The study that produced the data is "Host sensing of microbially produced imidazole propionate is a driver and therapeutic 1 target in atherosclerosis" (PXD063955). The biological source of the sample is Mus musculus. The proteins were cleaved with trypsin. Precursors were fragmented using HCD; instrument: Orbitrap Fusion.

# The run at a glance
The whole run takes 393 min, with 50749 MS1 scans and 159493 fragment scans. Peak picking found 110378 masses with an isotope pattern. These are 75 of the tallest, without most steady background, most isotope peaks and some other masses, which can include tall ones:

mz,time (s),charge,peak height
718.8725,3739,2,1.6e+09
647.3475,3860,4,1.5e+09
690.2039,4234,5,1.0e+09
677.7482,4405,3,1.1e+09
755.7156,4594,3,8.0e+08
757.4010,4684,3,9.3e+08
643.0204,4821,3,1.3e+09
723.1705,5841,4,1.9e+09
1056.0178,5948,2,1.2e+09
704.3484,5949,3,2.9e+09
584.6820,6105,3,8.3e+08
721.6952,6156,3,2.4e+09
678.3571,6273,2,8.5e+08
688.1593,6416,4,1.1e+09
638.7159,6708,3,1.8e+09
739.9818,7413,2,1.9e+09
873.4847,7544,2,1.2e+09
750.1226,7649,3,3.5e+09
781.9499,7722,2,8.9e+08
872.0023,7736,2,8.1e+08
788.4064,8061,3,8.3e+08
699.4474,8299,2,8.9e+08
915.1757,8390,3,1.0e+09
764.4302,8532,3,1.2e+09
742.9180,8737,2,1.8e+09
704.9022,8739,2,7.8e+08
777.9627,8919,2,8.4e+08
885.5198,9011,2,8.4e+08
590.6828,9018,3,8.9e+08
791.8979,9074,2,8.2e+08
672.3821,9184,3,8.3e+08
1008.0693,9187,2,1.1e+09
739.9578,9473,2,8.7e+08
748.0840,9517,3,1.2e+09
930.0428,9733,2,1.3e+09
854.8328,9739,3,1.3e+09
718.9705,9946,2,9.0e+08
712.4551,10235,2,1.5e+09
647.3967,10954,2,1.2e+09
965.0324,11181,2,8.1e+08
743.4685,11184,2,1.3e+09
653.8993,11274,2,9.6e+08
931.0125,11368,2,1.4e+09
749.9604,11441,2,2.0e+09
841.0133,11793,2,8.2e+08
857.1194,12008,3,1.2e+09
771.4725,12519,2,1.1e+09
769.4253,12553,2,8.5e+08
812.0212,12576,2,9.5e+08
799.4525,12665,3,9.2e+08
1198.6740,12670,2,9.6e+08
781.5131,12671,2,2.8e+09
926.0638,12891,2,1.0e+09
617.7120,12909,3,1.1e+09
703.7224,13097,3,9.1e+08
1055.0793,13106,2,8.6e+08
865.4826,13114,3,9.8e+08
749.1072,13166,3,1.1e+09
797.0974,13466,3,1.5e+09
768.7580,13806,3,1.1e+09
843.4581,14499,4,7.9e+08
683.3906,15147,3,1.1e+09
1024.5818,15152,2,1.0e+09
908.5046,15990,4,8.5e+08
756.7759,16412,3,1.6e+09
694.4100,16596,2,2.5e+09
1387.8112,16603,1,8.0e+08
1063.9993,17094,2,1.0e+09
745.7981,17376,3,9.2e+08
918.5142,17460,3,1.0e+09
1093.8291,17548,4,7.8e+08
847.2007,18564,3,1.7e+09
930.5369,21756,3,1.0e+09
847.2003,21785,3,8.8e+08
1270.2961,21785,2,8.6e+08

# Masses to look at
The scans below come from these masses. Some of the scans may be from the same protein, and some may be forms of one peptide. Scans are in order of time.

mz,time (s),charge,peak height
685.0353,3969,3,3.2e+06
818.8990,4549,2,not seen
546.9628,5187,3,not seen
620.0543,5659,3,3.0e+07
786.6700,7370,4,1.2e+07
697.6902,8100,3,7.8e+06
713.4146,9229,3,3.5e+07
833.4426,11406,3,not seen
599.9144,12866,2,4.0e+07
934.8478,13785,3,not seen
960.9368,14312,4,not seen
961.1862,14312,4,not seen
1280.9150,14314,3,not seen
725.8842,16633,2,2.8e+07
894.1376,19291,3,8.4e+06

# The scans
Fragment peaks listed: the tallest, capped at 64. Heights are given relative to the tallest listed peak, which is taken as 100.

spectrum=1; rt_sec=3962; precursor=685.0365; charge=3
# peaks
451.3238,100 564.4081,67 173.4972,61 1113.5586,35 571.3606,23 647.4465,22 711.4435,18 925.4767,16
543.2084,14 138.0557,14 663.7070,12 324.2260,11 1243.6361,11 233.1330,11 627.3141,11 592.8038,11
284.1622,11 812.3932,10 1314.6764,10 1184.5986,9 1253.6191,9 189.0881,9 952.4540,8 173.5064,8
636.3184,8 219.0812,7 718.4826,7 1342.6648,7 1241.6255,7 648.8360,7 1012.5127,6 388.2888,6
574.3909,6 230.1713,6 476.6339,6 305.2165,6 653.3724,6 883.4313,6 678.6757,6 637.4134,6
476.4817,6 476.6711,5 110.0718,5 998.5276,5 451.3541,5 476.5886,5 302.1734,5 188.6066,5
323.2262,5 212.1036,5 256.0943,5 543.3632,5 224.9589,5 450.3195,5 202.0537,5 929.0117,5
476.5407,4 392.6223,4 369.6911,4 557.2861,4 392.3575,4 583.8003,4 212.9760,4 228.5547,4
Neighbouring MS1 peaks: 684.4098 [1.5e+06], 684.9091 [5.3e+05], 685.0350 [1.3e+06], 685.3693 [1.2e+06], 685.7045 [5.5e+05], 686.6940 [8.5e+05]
Ion assignments: 451.32 is y1, 564.41 is y2, 711.44 is y3, 189.09 is b2, 302.17 is b3, 571.36 is b5, 998.53 is b10, 1113.56 is b11, 557.29 is b11++, 1184.60 is b12, 592.80 is b12++, 636.32 is b13++, 1342.66 is b14, 647.45 is y3-CH4SO, 718.48 is y4-CH4SO, 284.16 is b3-H2O, 583.80 is b12-H2O++, 1253.62 is b13-H2O, 627.31 is b13-H2O++, 543.36 is a5, 1314.68 is a14, 663.71 is p-CH4SO+++, 212.10 is int PGG, 219.08 is int AM(+15.99), 543.21 is int PGGSED, 305.22 is cleaved tag
Candidates, best first:
#1 TSILRPGGSEDASAM(+15.99)LK(+304.21): 0.99
Source protein: Thimet oligopeptidase (Thop1, Q8C1A5)

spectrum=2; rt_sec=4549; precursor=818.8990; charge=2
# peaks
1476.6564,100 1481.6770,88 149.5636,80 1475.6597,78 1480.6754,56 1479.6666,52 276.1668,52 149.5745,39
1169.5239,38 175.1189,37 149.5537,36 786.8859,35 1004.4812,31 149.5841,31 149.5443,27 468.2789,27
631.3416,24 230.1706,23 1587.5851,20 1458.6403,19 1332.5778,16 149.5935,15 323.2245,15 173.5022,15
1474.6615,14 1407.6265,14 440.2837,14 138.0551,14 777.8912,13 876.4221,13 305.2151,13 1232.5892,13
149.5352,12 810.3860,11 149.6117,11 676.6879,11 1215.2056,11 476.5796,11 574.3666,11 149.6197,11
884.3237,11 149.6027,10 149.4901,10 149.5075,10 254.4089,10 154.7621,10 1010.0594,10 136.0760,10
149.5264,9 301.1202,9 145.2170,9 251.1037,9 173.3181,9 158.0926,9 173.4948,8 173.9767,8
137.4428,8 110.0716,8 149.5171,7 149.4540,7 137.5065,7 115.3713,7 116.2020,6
Ion assignments: 175.12 is y1, 276.17 is y2, 1169.52 is y9, 468.28 is b1, 631.34 is b2, 876.42 is b4, 1004.48 is b5, 1232.59 is b7, 158.09 is y1-NH3, 440.28 is a1, 810.39 is p-NH3++, 136.08 is imm(Y), 305.22 is cleaved tag
Candidates, best first:
#1 (+304.21)-YYMNQVEETR: 0.99
Source protein: Thimet oligopeptidase (Thop1, Q8C1A5)

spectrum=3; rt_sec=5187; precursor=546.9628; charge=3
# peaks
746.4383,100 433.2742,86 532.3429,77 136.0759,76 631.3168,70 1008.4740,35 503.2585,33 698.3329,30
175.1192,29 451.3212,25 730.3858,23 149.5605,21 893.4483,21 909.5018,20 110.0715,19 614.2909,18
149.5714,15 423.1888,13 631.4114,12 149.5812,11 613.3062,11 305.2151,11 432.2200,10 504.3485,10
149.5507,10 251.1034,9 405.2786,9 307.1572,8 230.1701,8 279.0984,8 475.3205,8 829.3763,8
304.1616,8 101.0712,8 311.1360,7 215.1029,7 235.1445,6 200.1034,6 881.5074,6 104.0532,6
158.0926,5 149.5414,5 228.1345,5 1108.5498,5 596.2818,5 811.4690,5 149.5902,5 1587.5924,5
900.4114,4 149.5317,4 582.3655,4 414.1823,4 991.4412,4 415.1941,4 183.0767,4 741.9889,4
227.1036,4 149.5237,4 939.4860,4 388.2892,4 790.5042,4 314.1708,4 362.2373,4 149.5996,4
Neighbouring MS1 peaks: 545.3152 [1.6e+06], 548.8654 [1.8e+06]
Ion assignments: 175.12 is y1, 304.16 is y2, 432.22 is y3, 503.26 is y4, 631.32 is y5, 730.39 is y6, 893.45 is y7, 1008.47 is y8, 433.27 is b1, 532.34 is b2, 631.41 is b3, 746.44 is b4, 909.50 is b5, 158.09 is y1-NH3, 415.19 is y3-NH3, 613.31 is y5-H2O, 614.29 is y5-NH3, 307.16 is y5-H2O++, 991.44 is y8-NH3, 405.28 is a1, 504.35 is a2, 881.51 is a5, 200.10 is int QA, 215.10 is int VD, 228.13 is int VQ, 251.10 is int DY-CO, 279.10 is int DY, 314.17 is int VVD, 101.07 is imm(Q), 136.08 is imm(Y), 305.22 is cleaved tag
Candidates, best first:
#1 (+304.21)-QVVDYVQAQER: 0.99
Source protein: Protein PML (Pml, Q60953)

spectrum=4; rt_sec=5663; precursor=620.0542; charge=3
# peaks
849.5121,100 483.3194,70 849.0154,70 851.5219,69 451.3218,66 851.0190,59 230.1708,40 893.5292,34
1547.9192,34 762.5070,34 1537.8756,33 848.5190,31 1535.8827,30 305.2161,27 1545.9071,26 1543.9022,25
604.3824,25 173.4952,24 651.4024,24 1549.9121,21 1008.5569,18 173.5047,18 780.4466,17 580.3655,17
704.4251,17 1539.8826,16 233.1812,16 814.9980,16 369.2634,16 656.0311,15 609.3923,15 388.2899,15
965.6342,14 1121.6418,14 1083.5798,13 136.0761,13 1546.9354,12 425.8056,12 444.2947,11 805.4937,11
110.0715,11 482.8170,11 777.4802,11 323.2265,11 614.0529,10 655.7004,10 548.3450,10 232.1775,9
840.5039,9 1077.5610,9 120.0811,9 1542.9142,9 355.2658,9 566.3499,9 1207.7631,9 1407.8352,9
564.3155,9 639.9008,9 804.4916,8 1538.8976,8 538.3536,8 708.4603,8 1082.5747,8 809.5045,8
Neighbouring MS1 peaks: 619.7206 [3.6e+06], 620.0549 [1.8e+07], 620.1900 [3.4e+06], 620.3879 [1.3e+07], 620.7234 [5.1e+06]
Ion assignments: 451.32 is y1, 580.37 is y2, 651.40 is y3, 780.45 is y4, 893.53 is y5, 1008.56 is y6, 1121.64 is y7, 369.26 is b1++, 425.81 is b2++, 965.63 is b3, 483.32 is b3++, 1207.76 is b5, 604.38 is b5++, 639.90 is b6++, 1407.84 is b7, 704.43 is b7++, 614.05 is p-H2O+++, 305.22 is cleaved tag
Candidates, best first:
#1 (+304.21)-K(+304.21)IDLEAEK(+304.21): 0.99
Source protein: NHL repeat-containing protein 2 (Nhlrc2, Q8BZW8)

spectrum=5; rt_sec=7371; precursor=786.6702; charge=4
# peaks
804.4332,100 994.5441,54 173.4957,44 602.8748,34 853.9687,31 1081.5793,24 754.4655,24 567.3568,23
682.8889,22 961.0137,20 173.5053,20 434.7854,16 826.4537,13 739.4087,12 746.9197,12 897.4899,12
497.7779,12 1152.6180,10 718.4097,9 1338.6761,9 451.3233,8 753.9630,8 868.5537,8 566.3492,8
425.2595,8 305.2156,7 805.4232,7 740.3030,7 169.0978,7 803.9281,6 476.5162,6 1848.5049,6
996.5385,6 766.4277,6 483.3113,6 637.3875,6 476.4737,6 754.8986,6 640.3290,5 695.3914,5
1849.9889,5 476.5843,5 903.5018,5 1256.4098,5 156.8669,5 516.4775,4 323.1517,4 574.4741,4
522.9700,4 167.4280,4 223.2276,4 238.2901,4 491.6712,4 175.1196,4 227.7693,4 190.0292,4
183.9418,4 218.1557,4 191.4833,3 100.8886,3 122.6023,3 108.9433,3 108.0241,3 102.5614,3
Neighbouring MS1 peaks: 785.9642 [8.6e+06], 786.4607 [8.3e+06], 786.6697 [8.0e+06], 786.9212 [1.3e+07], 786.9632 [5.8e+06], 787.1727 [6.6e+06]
Ion assignments: 175.12 is y1, 425.26 is y3, 826.45 is y7, 897.49 is y8, 994.54 is y9, 497.78 is y9++, 1081.58 is y10, 1152.62 is y11, 1338.68 is y13, 868.55 is b2, 434.79 is b2++, 483.31 is b3++, 567.36 is b5++, 602.87 is b6++, 682.89 is b7++, 718.41 is b8++, 746.92 is b9++, 804.43 is b10++, 853.97 is b11++, 903.50 is b12++, 961.01 is b13++, 996.54 is b14++, 169.10 is int PA, 305.22 is cleaved tag
Candidates, best first:
#1 (+304.21)-MK(+304.21)PPAAC(+57.02)AGDVVDAASPASTVNHLR: 0.99
Source protein: Thimet oligopeptidase (Thop1, Q8C1A5)

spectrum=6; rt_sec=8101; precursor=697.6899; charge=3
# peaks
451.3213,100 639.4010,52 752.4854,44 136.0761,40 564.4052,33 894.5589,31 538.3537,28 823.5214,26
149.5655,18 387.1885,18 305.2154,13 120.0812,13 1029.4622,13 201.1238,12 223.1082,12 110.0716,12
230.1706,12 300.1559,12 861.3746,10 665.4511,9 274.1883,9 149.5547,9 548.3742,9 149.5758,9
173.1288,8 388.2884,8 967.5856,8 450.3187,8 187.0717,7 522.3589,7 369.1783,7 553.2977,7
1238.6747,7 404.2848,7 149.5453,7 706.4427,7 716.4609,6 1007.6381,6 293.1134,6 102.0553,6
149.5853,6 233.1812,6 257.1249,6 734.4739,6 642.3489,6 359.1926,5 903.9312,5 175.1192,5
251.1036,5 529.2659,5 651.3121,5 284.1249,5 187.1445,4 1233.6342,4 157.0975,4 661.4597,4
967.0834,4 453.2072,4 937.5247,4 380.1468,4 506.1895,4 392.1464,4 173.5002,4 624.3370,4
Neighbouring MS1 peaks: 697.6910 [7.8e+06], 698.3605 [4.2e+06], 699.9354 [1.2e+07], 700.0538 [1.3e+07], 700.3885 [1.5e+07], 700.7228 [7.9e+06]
Ion assignments: 451.32 is y1, 564.41 is y2, 665.45 is y3, 752.49 is y4, 157.10 is b2, 861.37 is b8, 734.47 is y4-H2O, 453.21 is b5-NH3, 1029.46 is b10-H2O, 257.12 is int GAQ, 380.15 is int SYE, 392.15 is int FED, 506.19 is int NFED, 102.06 is imm(E), 120.08 is imm(F), 136.08 is imm(Y), 305.22 is cleaved tag
Candidates, best first:
#1 VGAQNFEDVSYESTLK(+304.21): 0.90
Source protein: Thimet oligopeptidase (Thop1, Q8C1A5)

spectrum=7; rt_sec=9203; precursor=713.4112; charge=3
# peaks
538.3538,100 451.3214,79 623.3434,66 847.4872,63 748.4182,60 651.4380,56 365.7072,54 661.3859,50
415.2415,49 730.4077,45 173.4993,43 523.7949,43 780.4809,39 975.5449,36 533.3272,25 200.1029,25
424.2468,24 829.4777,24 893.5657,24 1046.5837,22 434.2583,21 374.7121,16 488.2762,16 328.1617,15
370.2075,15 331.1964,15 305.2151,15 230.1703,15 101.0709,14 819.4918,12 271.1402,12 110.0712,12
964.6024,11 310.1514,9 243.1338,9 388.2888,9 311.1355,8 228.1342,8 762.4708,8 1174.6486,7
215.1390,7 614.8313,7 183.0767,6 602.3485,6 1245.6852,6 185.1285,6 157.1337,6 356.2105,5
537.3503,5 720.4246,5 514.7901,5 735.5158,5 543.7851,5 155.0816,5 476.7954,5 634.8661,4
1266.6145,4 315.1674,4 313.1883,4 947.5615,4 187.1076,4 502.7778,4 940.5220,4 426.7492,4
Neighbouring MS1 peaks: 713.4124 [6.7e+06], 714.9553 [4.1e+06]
Ion assignments: 451.32 is y1, 538.35 is y2, 651.44 is y3, 780.48 is y4, 893.57 is y5, 964.60 is y6, 434.26 is b1, 533.33 is b2, 661.39 is b3, 748.42 is b4, 847.49 is b5, 975.54 is b6, 1046.58 is b7, 1174.65 is b8, 1245.69 is b9, 762.47 is y4-H2O, 730.41 is b4-H2O, 829.48 is b5-H2O, 720.42 is a4, 819.49 is a5, 157.13 is int AL-CO, 185.13 is int AL, 187.11 is int SV, 200.10 is int QA, 215.14 is int LE-CO, 228.13 is int VQ, 243.13 is int LE, 271.14 is int AQA, 313.19 is int QAL, 315.17 is int VQS, 328.16 is int QAQ, 101.07 is imm(Q), 305.22 is cleaved tag
Candidates, best first:
#1 (+304.21)-EVQSVQAQALELSK(+304.21): 0.90
Source protein: Protein PML (Pml, Q60953)

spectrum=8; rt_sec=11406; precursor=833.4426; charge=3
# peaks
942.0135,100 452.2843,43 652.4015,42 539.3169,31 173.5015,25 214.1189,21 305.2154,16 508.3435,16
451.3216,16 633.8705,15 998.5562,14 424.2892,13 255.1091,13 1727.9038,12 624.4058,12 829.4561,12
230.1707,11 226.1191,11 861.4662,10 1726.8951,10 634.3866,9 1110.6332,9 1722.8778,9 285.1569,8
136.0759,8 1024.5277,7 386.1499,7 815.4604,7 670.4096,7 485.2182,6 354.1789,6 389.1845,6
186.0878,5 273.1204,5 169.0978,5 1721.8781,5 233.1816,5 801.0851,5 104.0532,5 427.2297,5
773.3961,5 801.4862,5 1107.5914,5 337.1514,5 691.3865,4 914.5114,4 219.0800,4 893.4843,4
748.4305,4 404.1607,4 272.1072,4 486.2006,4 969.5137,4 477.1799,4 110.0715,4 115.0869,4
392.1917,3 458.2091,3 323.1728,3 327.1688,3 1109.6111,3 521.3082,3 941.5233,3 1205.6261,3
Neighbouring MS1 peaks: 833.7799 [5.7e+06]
Ion assignments: 451.32 is y1, 508.34 is y2, 914.51 is y5, 1110.63 is y7, 633.87 is y8++, 691.39 is y9++, 829.46 is y11++, 893.48 is y12++, 942.01 is y13++, 998.56 is y14++, 1107.59 is y16++, 214.12 is b2, 285.16 is b3, 354.18 is b4-H2O, 485.22 is b5-H2O, 486.20 is b5-NH3, 255.11 is int NAS-H2O, 273.12 is int NAS, 389.18 is int PQY, 404.16 is int NASM, 773.40 is int PQYIDR, 104.05 is imm(M), 136.08 is imm(Y), 305.22 is cleaved tag
Candidates, best first:
#1 VNASMLPQYIDRPVC(+57.02)FVGK(+304.21): 0.99
Source protein: Replication protein A 14 kDa subunit (Rpa3, Q9CQ71)

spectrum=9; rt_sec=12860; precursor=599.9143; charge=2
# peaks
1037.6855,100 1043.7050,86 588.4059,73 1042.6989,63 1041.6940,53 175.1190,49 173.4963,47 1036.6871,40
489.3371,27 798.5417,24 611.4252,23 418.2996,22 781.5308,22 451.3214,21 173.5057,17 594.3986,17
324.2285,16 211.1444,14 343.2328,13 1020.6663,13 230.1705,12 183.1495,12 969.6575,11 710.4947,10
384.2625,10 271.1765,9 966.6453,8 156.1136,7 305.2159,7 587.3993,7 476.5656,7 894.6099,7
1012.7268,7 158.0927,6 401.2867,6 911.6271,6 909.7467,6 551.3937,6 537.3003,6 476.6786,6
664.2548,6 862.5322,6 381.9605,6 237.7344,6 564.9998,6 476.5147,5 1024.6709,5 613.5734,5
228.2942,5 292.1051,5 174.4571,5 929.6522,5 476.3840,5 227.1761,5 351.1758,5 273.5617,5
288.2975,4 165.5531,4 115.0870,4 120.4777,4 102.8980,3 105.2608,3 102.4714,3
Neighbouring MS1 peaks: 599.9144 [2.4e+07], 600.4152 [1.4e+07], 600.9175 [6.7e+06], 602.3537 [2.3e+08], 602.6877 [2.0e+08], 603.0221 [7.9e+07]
Ion assignments: 175.12 is y1, 401.29 is y3, 611.43 is y5, 710.49 is y6, 781.53 is y7, 418.30 is b1, 489.34 is b2, 588.41 is b3, 798.54 is b5, 911.63 is b6, 158.09 is y1-NH3, 271.18 is y2-NH3, 384.26 is y3-NH3, 594.40 is y5-NH3, 324.23 is int LPL, 305.22 is cleaved tag
Candidates, best first:
#1 (+304.21)-LAVLPLIR: 0.75
#2 (+304.21)-LAVPLLIR: 0.20
Source protein: Protein PML (Pml, Q60953), if the peptide is right

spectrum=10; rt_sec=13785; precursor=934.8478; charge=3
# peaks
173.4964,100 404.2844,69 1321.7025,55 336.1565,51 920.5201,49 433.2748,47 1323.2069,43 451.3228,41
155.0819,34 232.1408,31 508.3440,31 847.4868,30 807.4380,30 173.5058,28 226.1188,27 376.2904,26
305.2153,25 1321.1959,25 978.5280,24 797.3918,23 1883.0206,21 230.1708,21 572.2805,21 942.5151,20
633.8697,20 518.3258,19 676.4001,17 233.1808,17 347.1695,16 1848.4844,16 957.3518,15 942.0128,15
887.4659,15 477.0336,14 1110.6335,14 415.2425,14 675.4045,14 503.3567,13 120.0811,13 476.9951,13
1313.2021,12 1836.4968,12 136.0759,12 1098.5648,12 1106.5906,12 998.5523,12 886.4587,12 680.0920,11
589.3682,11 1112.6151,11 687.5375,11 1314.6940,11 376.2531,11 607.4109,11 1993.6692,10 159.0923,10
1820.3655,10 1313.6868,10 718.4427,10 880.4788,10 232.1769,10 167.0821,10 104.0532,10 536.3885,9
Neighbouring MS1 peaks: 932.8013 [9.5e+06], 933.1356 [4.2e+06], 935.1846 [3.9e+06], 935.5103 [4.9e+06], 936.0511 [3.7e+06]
Compared with scan 8, this peptide measures about 304.22 Da heavier. Recurring here: that scan's y1, y2, y7, y8++, y13++ and y14++. Shifted by that mass: scan 8's b2 to 518.33, b3 to 589.37.
Ion assignments: 451.32 is y1, 508.34 is y2, 607.41 is y3, 1110.63 is y7, 633.87 is y8++, 1883.02 is y13, 942.01 is y13++, 998.55 is y14++, 404.28 is b1, 518.33 is b2, 589.37 is b3, 676.40 is b4, 807.44 is b5, 920.52 is b6, 1098.56 is b16++, 376.29 is a1, 104.05 is imm(M), 120.08 is imm(F), 136.08 is imm(Y), 305.22 is cleaved tag, 942.52 is y13++ iso1
Candidates, best first:
#1 (+304.21)-VNASMLPQYIDRPVC(+57.02)FVGK(+304.21): 0.99
Source protein: Replication protein A 14 kDa subunit (Rpa3, Q9CQ71)

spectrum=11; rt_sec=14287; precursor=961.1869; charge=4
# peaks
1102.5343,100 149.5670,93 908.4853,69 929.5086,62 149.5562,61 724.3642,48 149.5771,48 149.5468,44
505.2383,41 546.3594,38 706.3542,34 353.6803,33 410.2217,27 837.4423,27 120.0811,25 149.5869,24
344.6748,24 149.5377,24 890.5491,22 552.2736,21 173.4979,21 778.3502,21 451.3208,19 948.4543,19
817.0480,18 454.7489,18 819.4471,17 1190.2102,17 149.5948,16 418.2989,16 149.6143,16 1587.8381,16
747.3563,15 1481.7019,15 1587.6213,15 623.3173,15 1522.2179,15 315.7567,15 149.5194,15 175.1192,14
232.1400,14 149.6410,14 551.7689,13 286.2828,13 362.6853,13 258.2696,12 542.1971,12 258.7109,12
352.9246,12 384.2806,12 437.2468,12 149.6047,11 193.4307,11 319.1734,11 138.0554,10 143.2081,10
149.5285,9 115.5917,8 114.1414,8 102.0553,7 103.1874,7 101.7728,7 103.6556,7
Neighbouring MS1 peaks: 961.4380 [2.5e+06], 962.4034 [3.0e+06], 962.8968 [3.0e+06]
Ion assignments: 175.12 is y1, 232.14 is y2, 319.17 is y3, 505.24 is y5, 778.35 is y7, 948.45 is y9, 1102.53 is y11, 551.77 is y11++, 623.32 is b3, 724.36 is b4, 837.44 is b5, 908.49 is b6, 706.35 is b4-H2O, 819.45 is b5-H2O, 102.06 is imm(E), 120.08 is imm(F), 552.27 is y11++ iso1
Candidates, best first:
#1 (+304.21)-GC(+57.02)TTLAGTGDASDASSSFAESAFNEPGGLC(+57.02)IGESGR via the M+1 peak: 0.85
Source protein: NHL repeat-containing protein 2 (Nhlrc2, Q8BZW8)

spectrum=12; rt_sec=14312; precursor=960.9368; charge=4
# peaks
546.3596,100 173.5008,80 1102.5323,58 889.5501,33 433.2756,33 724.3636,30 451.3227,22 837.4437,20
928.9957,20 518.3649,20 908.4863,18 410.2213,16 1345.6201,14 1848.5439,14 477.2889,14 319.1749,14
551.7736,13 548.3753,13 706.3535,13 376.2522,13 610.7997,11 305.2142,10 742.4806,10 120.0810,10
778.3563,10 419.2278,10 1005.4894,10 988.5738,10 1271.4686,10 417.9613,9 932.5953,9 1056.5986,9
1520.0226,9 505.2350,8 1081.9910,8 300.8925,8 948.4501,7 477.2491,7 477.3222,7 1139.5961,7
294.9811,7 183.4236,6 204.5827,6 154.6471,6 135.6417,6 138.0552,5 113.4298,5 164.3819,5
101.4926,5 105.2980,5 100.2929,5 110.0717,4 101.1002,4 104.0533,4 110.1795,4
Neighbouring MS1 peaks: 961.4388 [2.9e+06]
Ion assignments: 319.17 is y3, 505.24 is y5, 778.36 is y7, 948.45 is y9, 1005.49 is y10, 1102.53 is y11, 551.77 is y11++, 1345.62 is y13, 724.36 is b4, 837.44 is b5, 908.49 is b6, 706.35 is b4-H2O, 120.08 is imm(F), 305.21 is cleaved tag
Candidates, best first:
#1 (+304.21)-GC(+57.02)TTLAGTGDASDASSSFAESAFNEPGGLC(+57.02)IGESGR: 0.90
Source protein: NHL repeat-containing protein 2 (Nhlrc2, Q8BZW8)

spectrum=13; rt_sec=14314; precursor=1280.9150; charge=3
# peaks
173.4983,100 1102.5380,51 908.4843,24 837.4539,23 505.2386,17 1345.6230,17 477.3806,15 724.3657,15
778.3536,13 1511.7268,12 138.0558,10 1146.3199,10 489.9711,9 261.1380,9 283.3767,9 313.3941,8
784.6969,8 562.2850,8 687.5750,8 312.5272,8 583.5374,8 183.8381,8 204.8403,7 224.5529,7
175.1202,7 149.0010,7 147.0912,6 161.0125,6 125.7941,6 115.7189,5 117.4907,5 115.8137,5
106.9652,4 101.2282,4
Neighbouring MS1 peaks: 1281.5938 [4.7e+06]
The same neutral mass as scan 12, in a different charge state and at about the same time. Recurring here: that scan's b4, b5, b6, y5, y7, y11 and y13.
Ion assignments: 175.12 is y1, 505.24 is y5, 778.35 is y7, 1102.54 is y11, 1345.62 is y13, 724.37 is b4, 837.45 is b5, 908.48 is b6
Candidates, best first:
#1 (+304.21)-GC(+57.02)TTLAGTGDASDASSSFAESAFNEPGGLC(+57.02)IGESGR: 0.90
Source protein: NHL repeat-containing protein 2 (Nhlrc2, Q8BZW8)

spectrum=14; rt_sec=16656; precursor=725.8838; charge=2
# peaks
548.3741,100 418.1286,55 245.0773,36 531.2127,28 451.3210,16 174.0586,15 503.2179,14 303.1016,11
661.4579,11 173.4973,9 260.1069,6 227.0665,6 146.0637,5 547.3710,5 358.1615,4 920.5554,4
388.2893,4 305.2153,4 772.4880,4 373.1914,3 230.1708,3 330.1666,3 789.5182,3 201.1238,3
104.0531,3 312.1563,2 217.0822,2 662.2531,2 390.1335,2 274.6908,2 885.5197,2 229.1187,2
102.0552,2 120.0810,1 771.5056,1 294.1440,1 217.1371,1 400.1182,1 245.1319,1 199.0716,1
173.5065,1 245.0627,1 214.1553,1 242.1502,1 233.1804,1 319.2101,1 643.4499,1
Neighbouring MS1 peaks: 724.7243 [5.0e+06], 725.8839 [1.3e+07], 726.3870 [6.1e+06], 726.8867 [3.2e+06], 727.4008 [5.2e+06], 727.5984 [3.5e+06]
Ion assignments: 451.32 is y1, 548.37 is y2, 661.46 is y3, 789.52 is y4, 920.56 is y5, 174.06 is b1, 303.10 is b2, 418.13 is b3, 531.21 is b4, 662.25 is b5, 643.45 is y3-H2O, 771.51 is y4-H2O, 772.49 is y4-NH3, 400.12 is b3-H2O, 146.06 is a1, 390.13 is a3, 503.22 is a4, 201.12 is int DI-CO, 214.16 is int QL-CO, 217.08 is int ED-CO, 217.14 is int IM-CO, 227.07 is int ED-H2O, 229.12 is int DI, 242.15 is int QL, 245.08 is int ED, 245.13 is int IM, 260.11 is int MQ, 358.16 is int EDI, 373.19 is int IMQ, 102.06 is imm(E), 104.05 is imm(M), 305.22 is cleaved tag
Candidates, best first:
#1 (+42.01)-MEDIMQLPK(+304.21): 0.99
Source protein: Replication protein A 14 kDa subunit (Rpa3, Q9CQ71)

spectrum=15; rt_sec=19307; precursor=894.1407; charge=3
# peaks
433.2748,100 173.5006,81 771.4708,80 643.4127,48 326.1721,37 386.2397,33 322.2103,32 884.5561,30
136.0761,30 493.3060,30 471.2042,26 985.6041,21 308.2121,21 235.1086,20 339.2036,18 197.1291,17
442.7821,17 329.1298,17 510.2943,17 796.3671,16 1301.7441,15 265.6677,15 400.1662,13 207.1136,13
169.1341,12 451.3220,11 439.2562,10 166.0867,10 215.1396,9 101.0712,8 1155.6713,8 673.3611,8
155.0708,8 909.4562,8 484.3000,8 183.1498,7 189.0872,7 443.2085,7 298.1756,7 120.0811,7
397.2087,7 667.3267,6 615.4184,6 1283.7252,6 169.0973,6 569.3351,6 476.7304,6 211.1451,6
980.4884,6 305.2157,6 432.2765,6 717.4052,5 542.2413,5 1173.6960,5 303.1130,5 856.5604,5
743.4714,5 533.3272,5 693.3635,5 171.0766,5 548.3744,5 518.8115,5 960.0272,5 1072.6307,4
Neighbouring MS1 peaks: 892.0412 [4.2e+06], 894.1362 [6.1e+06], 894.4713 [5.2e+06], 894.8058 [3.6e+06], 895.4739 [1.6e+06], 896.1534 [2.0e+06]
Ion assignments: 166.09 is y1, 433.27 is b1, 643.41 is b3, 771.47 is b4, 884.56 is b5, 985.60 is b6, 1072.63 is b7, 1301.74 is b9, 1155.67 is b8-H2O, 1283.73 is b9-H2O, 615.42 is a3, 743.47 is a4, 856.56 is a5, 303.11 is int AC(+57.02)A, 326.17 is int PVE, 329.13 is int PAC(+57.02), 339.20 is int PLQ, 397.21 is int APVE, 400.17 is int PAC(+57.02)A, 439.26 is int PVEL, 471.20 is int PAC(+57.02)AA, 510.29 is int PVELA, 673.36 is int PVELAY, 101.07 is imm(Q), 120.08 is imm(F), 136.08 is imm(Y), 305.22 is cleaved tag
Candidates, best first:
#1 (+304.21)-QPLQITSTQPAC(+57.02)AAPVELAYAF: 0.90
Source protein: NHL repeat-containing protein 2 (Nhlrc2, Q8BZW8)

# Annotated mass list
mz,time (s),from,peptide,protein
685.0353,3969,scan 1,TSILRPGGSEDASAM(+15.99)LK(+304.21),Thop1
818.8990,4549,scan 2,(+304.21)-YYMNQVEETR,Thop1
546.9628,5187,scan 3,(+304.21)-QVVDYVQAQER,Pml
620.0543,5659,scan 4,(+304.21)-K(+304.21)IDLEAEK(+304.21),Nhlrc2
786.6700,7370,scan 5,(+304.21)-MK(+304.21)PPAAC(+57.02)AGDVVDAASPASTVNHLR,Thop1
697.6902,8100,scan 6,VGAQNFEDVSYESTLK(+304.21),Thop1
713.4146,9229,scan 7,(+304.21)-EVQSVQAQALELSK(+304.21),Pml
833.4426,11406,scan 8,VNASMLPQYIDRPVC(+57.02)FVGK(+304.21),Rpa3
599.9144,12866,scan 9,(+304.21)-LAVLPLIR (uncertain),"Pml, if the peptide is right"
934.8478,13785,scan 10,(+304.21)-VNASMLPQYIDRPVC(+57.02)FVGK(+304.21),Rpa3
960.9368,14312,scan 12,(+304.21)-GC(+57.02)TTLAGTGDASDASSSFAESAFNEPGGLC(+57.02)IGESGR,Nhlrc2
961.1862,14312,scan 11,(+304.21)-GC(+57.02)TTLAGTGDASDASSSFAESAFNEPGGLC(+57.02)IGESGR via the M+1 peak,Nhlrc2
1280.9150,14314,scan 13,(+304.21)-GC(+57.02)TTLAGTGDASDASSSFAESAFNEPGGLC(+57.02)IGESGR,Nhlrc2
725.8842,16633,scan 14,(+42.01)-MEDIMQLPK(+304.21),Rpa3
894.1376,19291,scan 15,(+304.21)-QPLQITSTQPAC(+57.02)AAPVELAYAF,Nhlrc2

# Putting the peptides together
- Scans 1, 2, 5 and 6: 4 peptides of Thimet oligopeptidase (Thop1, Q8C1A5). These scans cover residues 1-25, 51-66, 339-348 and 643-659 of its 687 residues.
- Scans 3 and 7: 2 peptides of Protein PML (Pml, Q60953). These scans cover residues 289-299 and 433-446 of its 885 residues. Scan 9 may belong here too.
- Scans 4, 11, 12, 13 and 15: 3 peptides of NHL repeat-containing protein 2 (Nhlrc2, Q8BZW8). These scans cover residues 303-310, 508-543 and 704-725 of its 725 residues.
- Scans 8, 10 and 14: 2 peptides of Replication protein A 14 kDa subunit (Rpa3, Q9CQ71). These scans cover residues 1-9 and 12-30 of its 121 residues.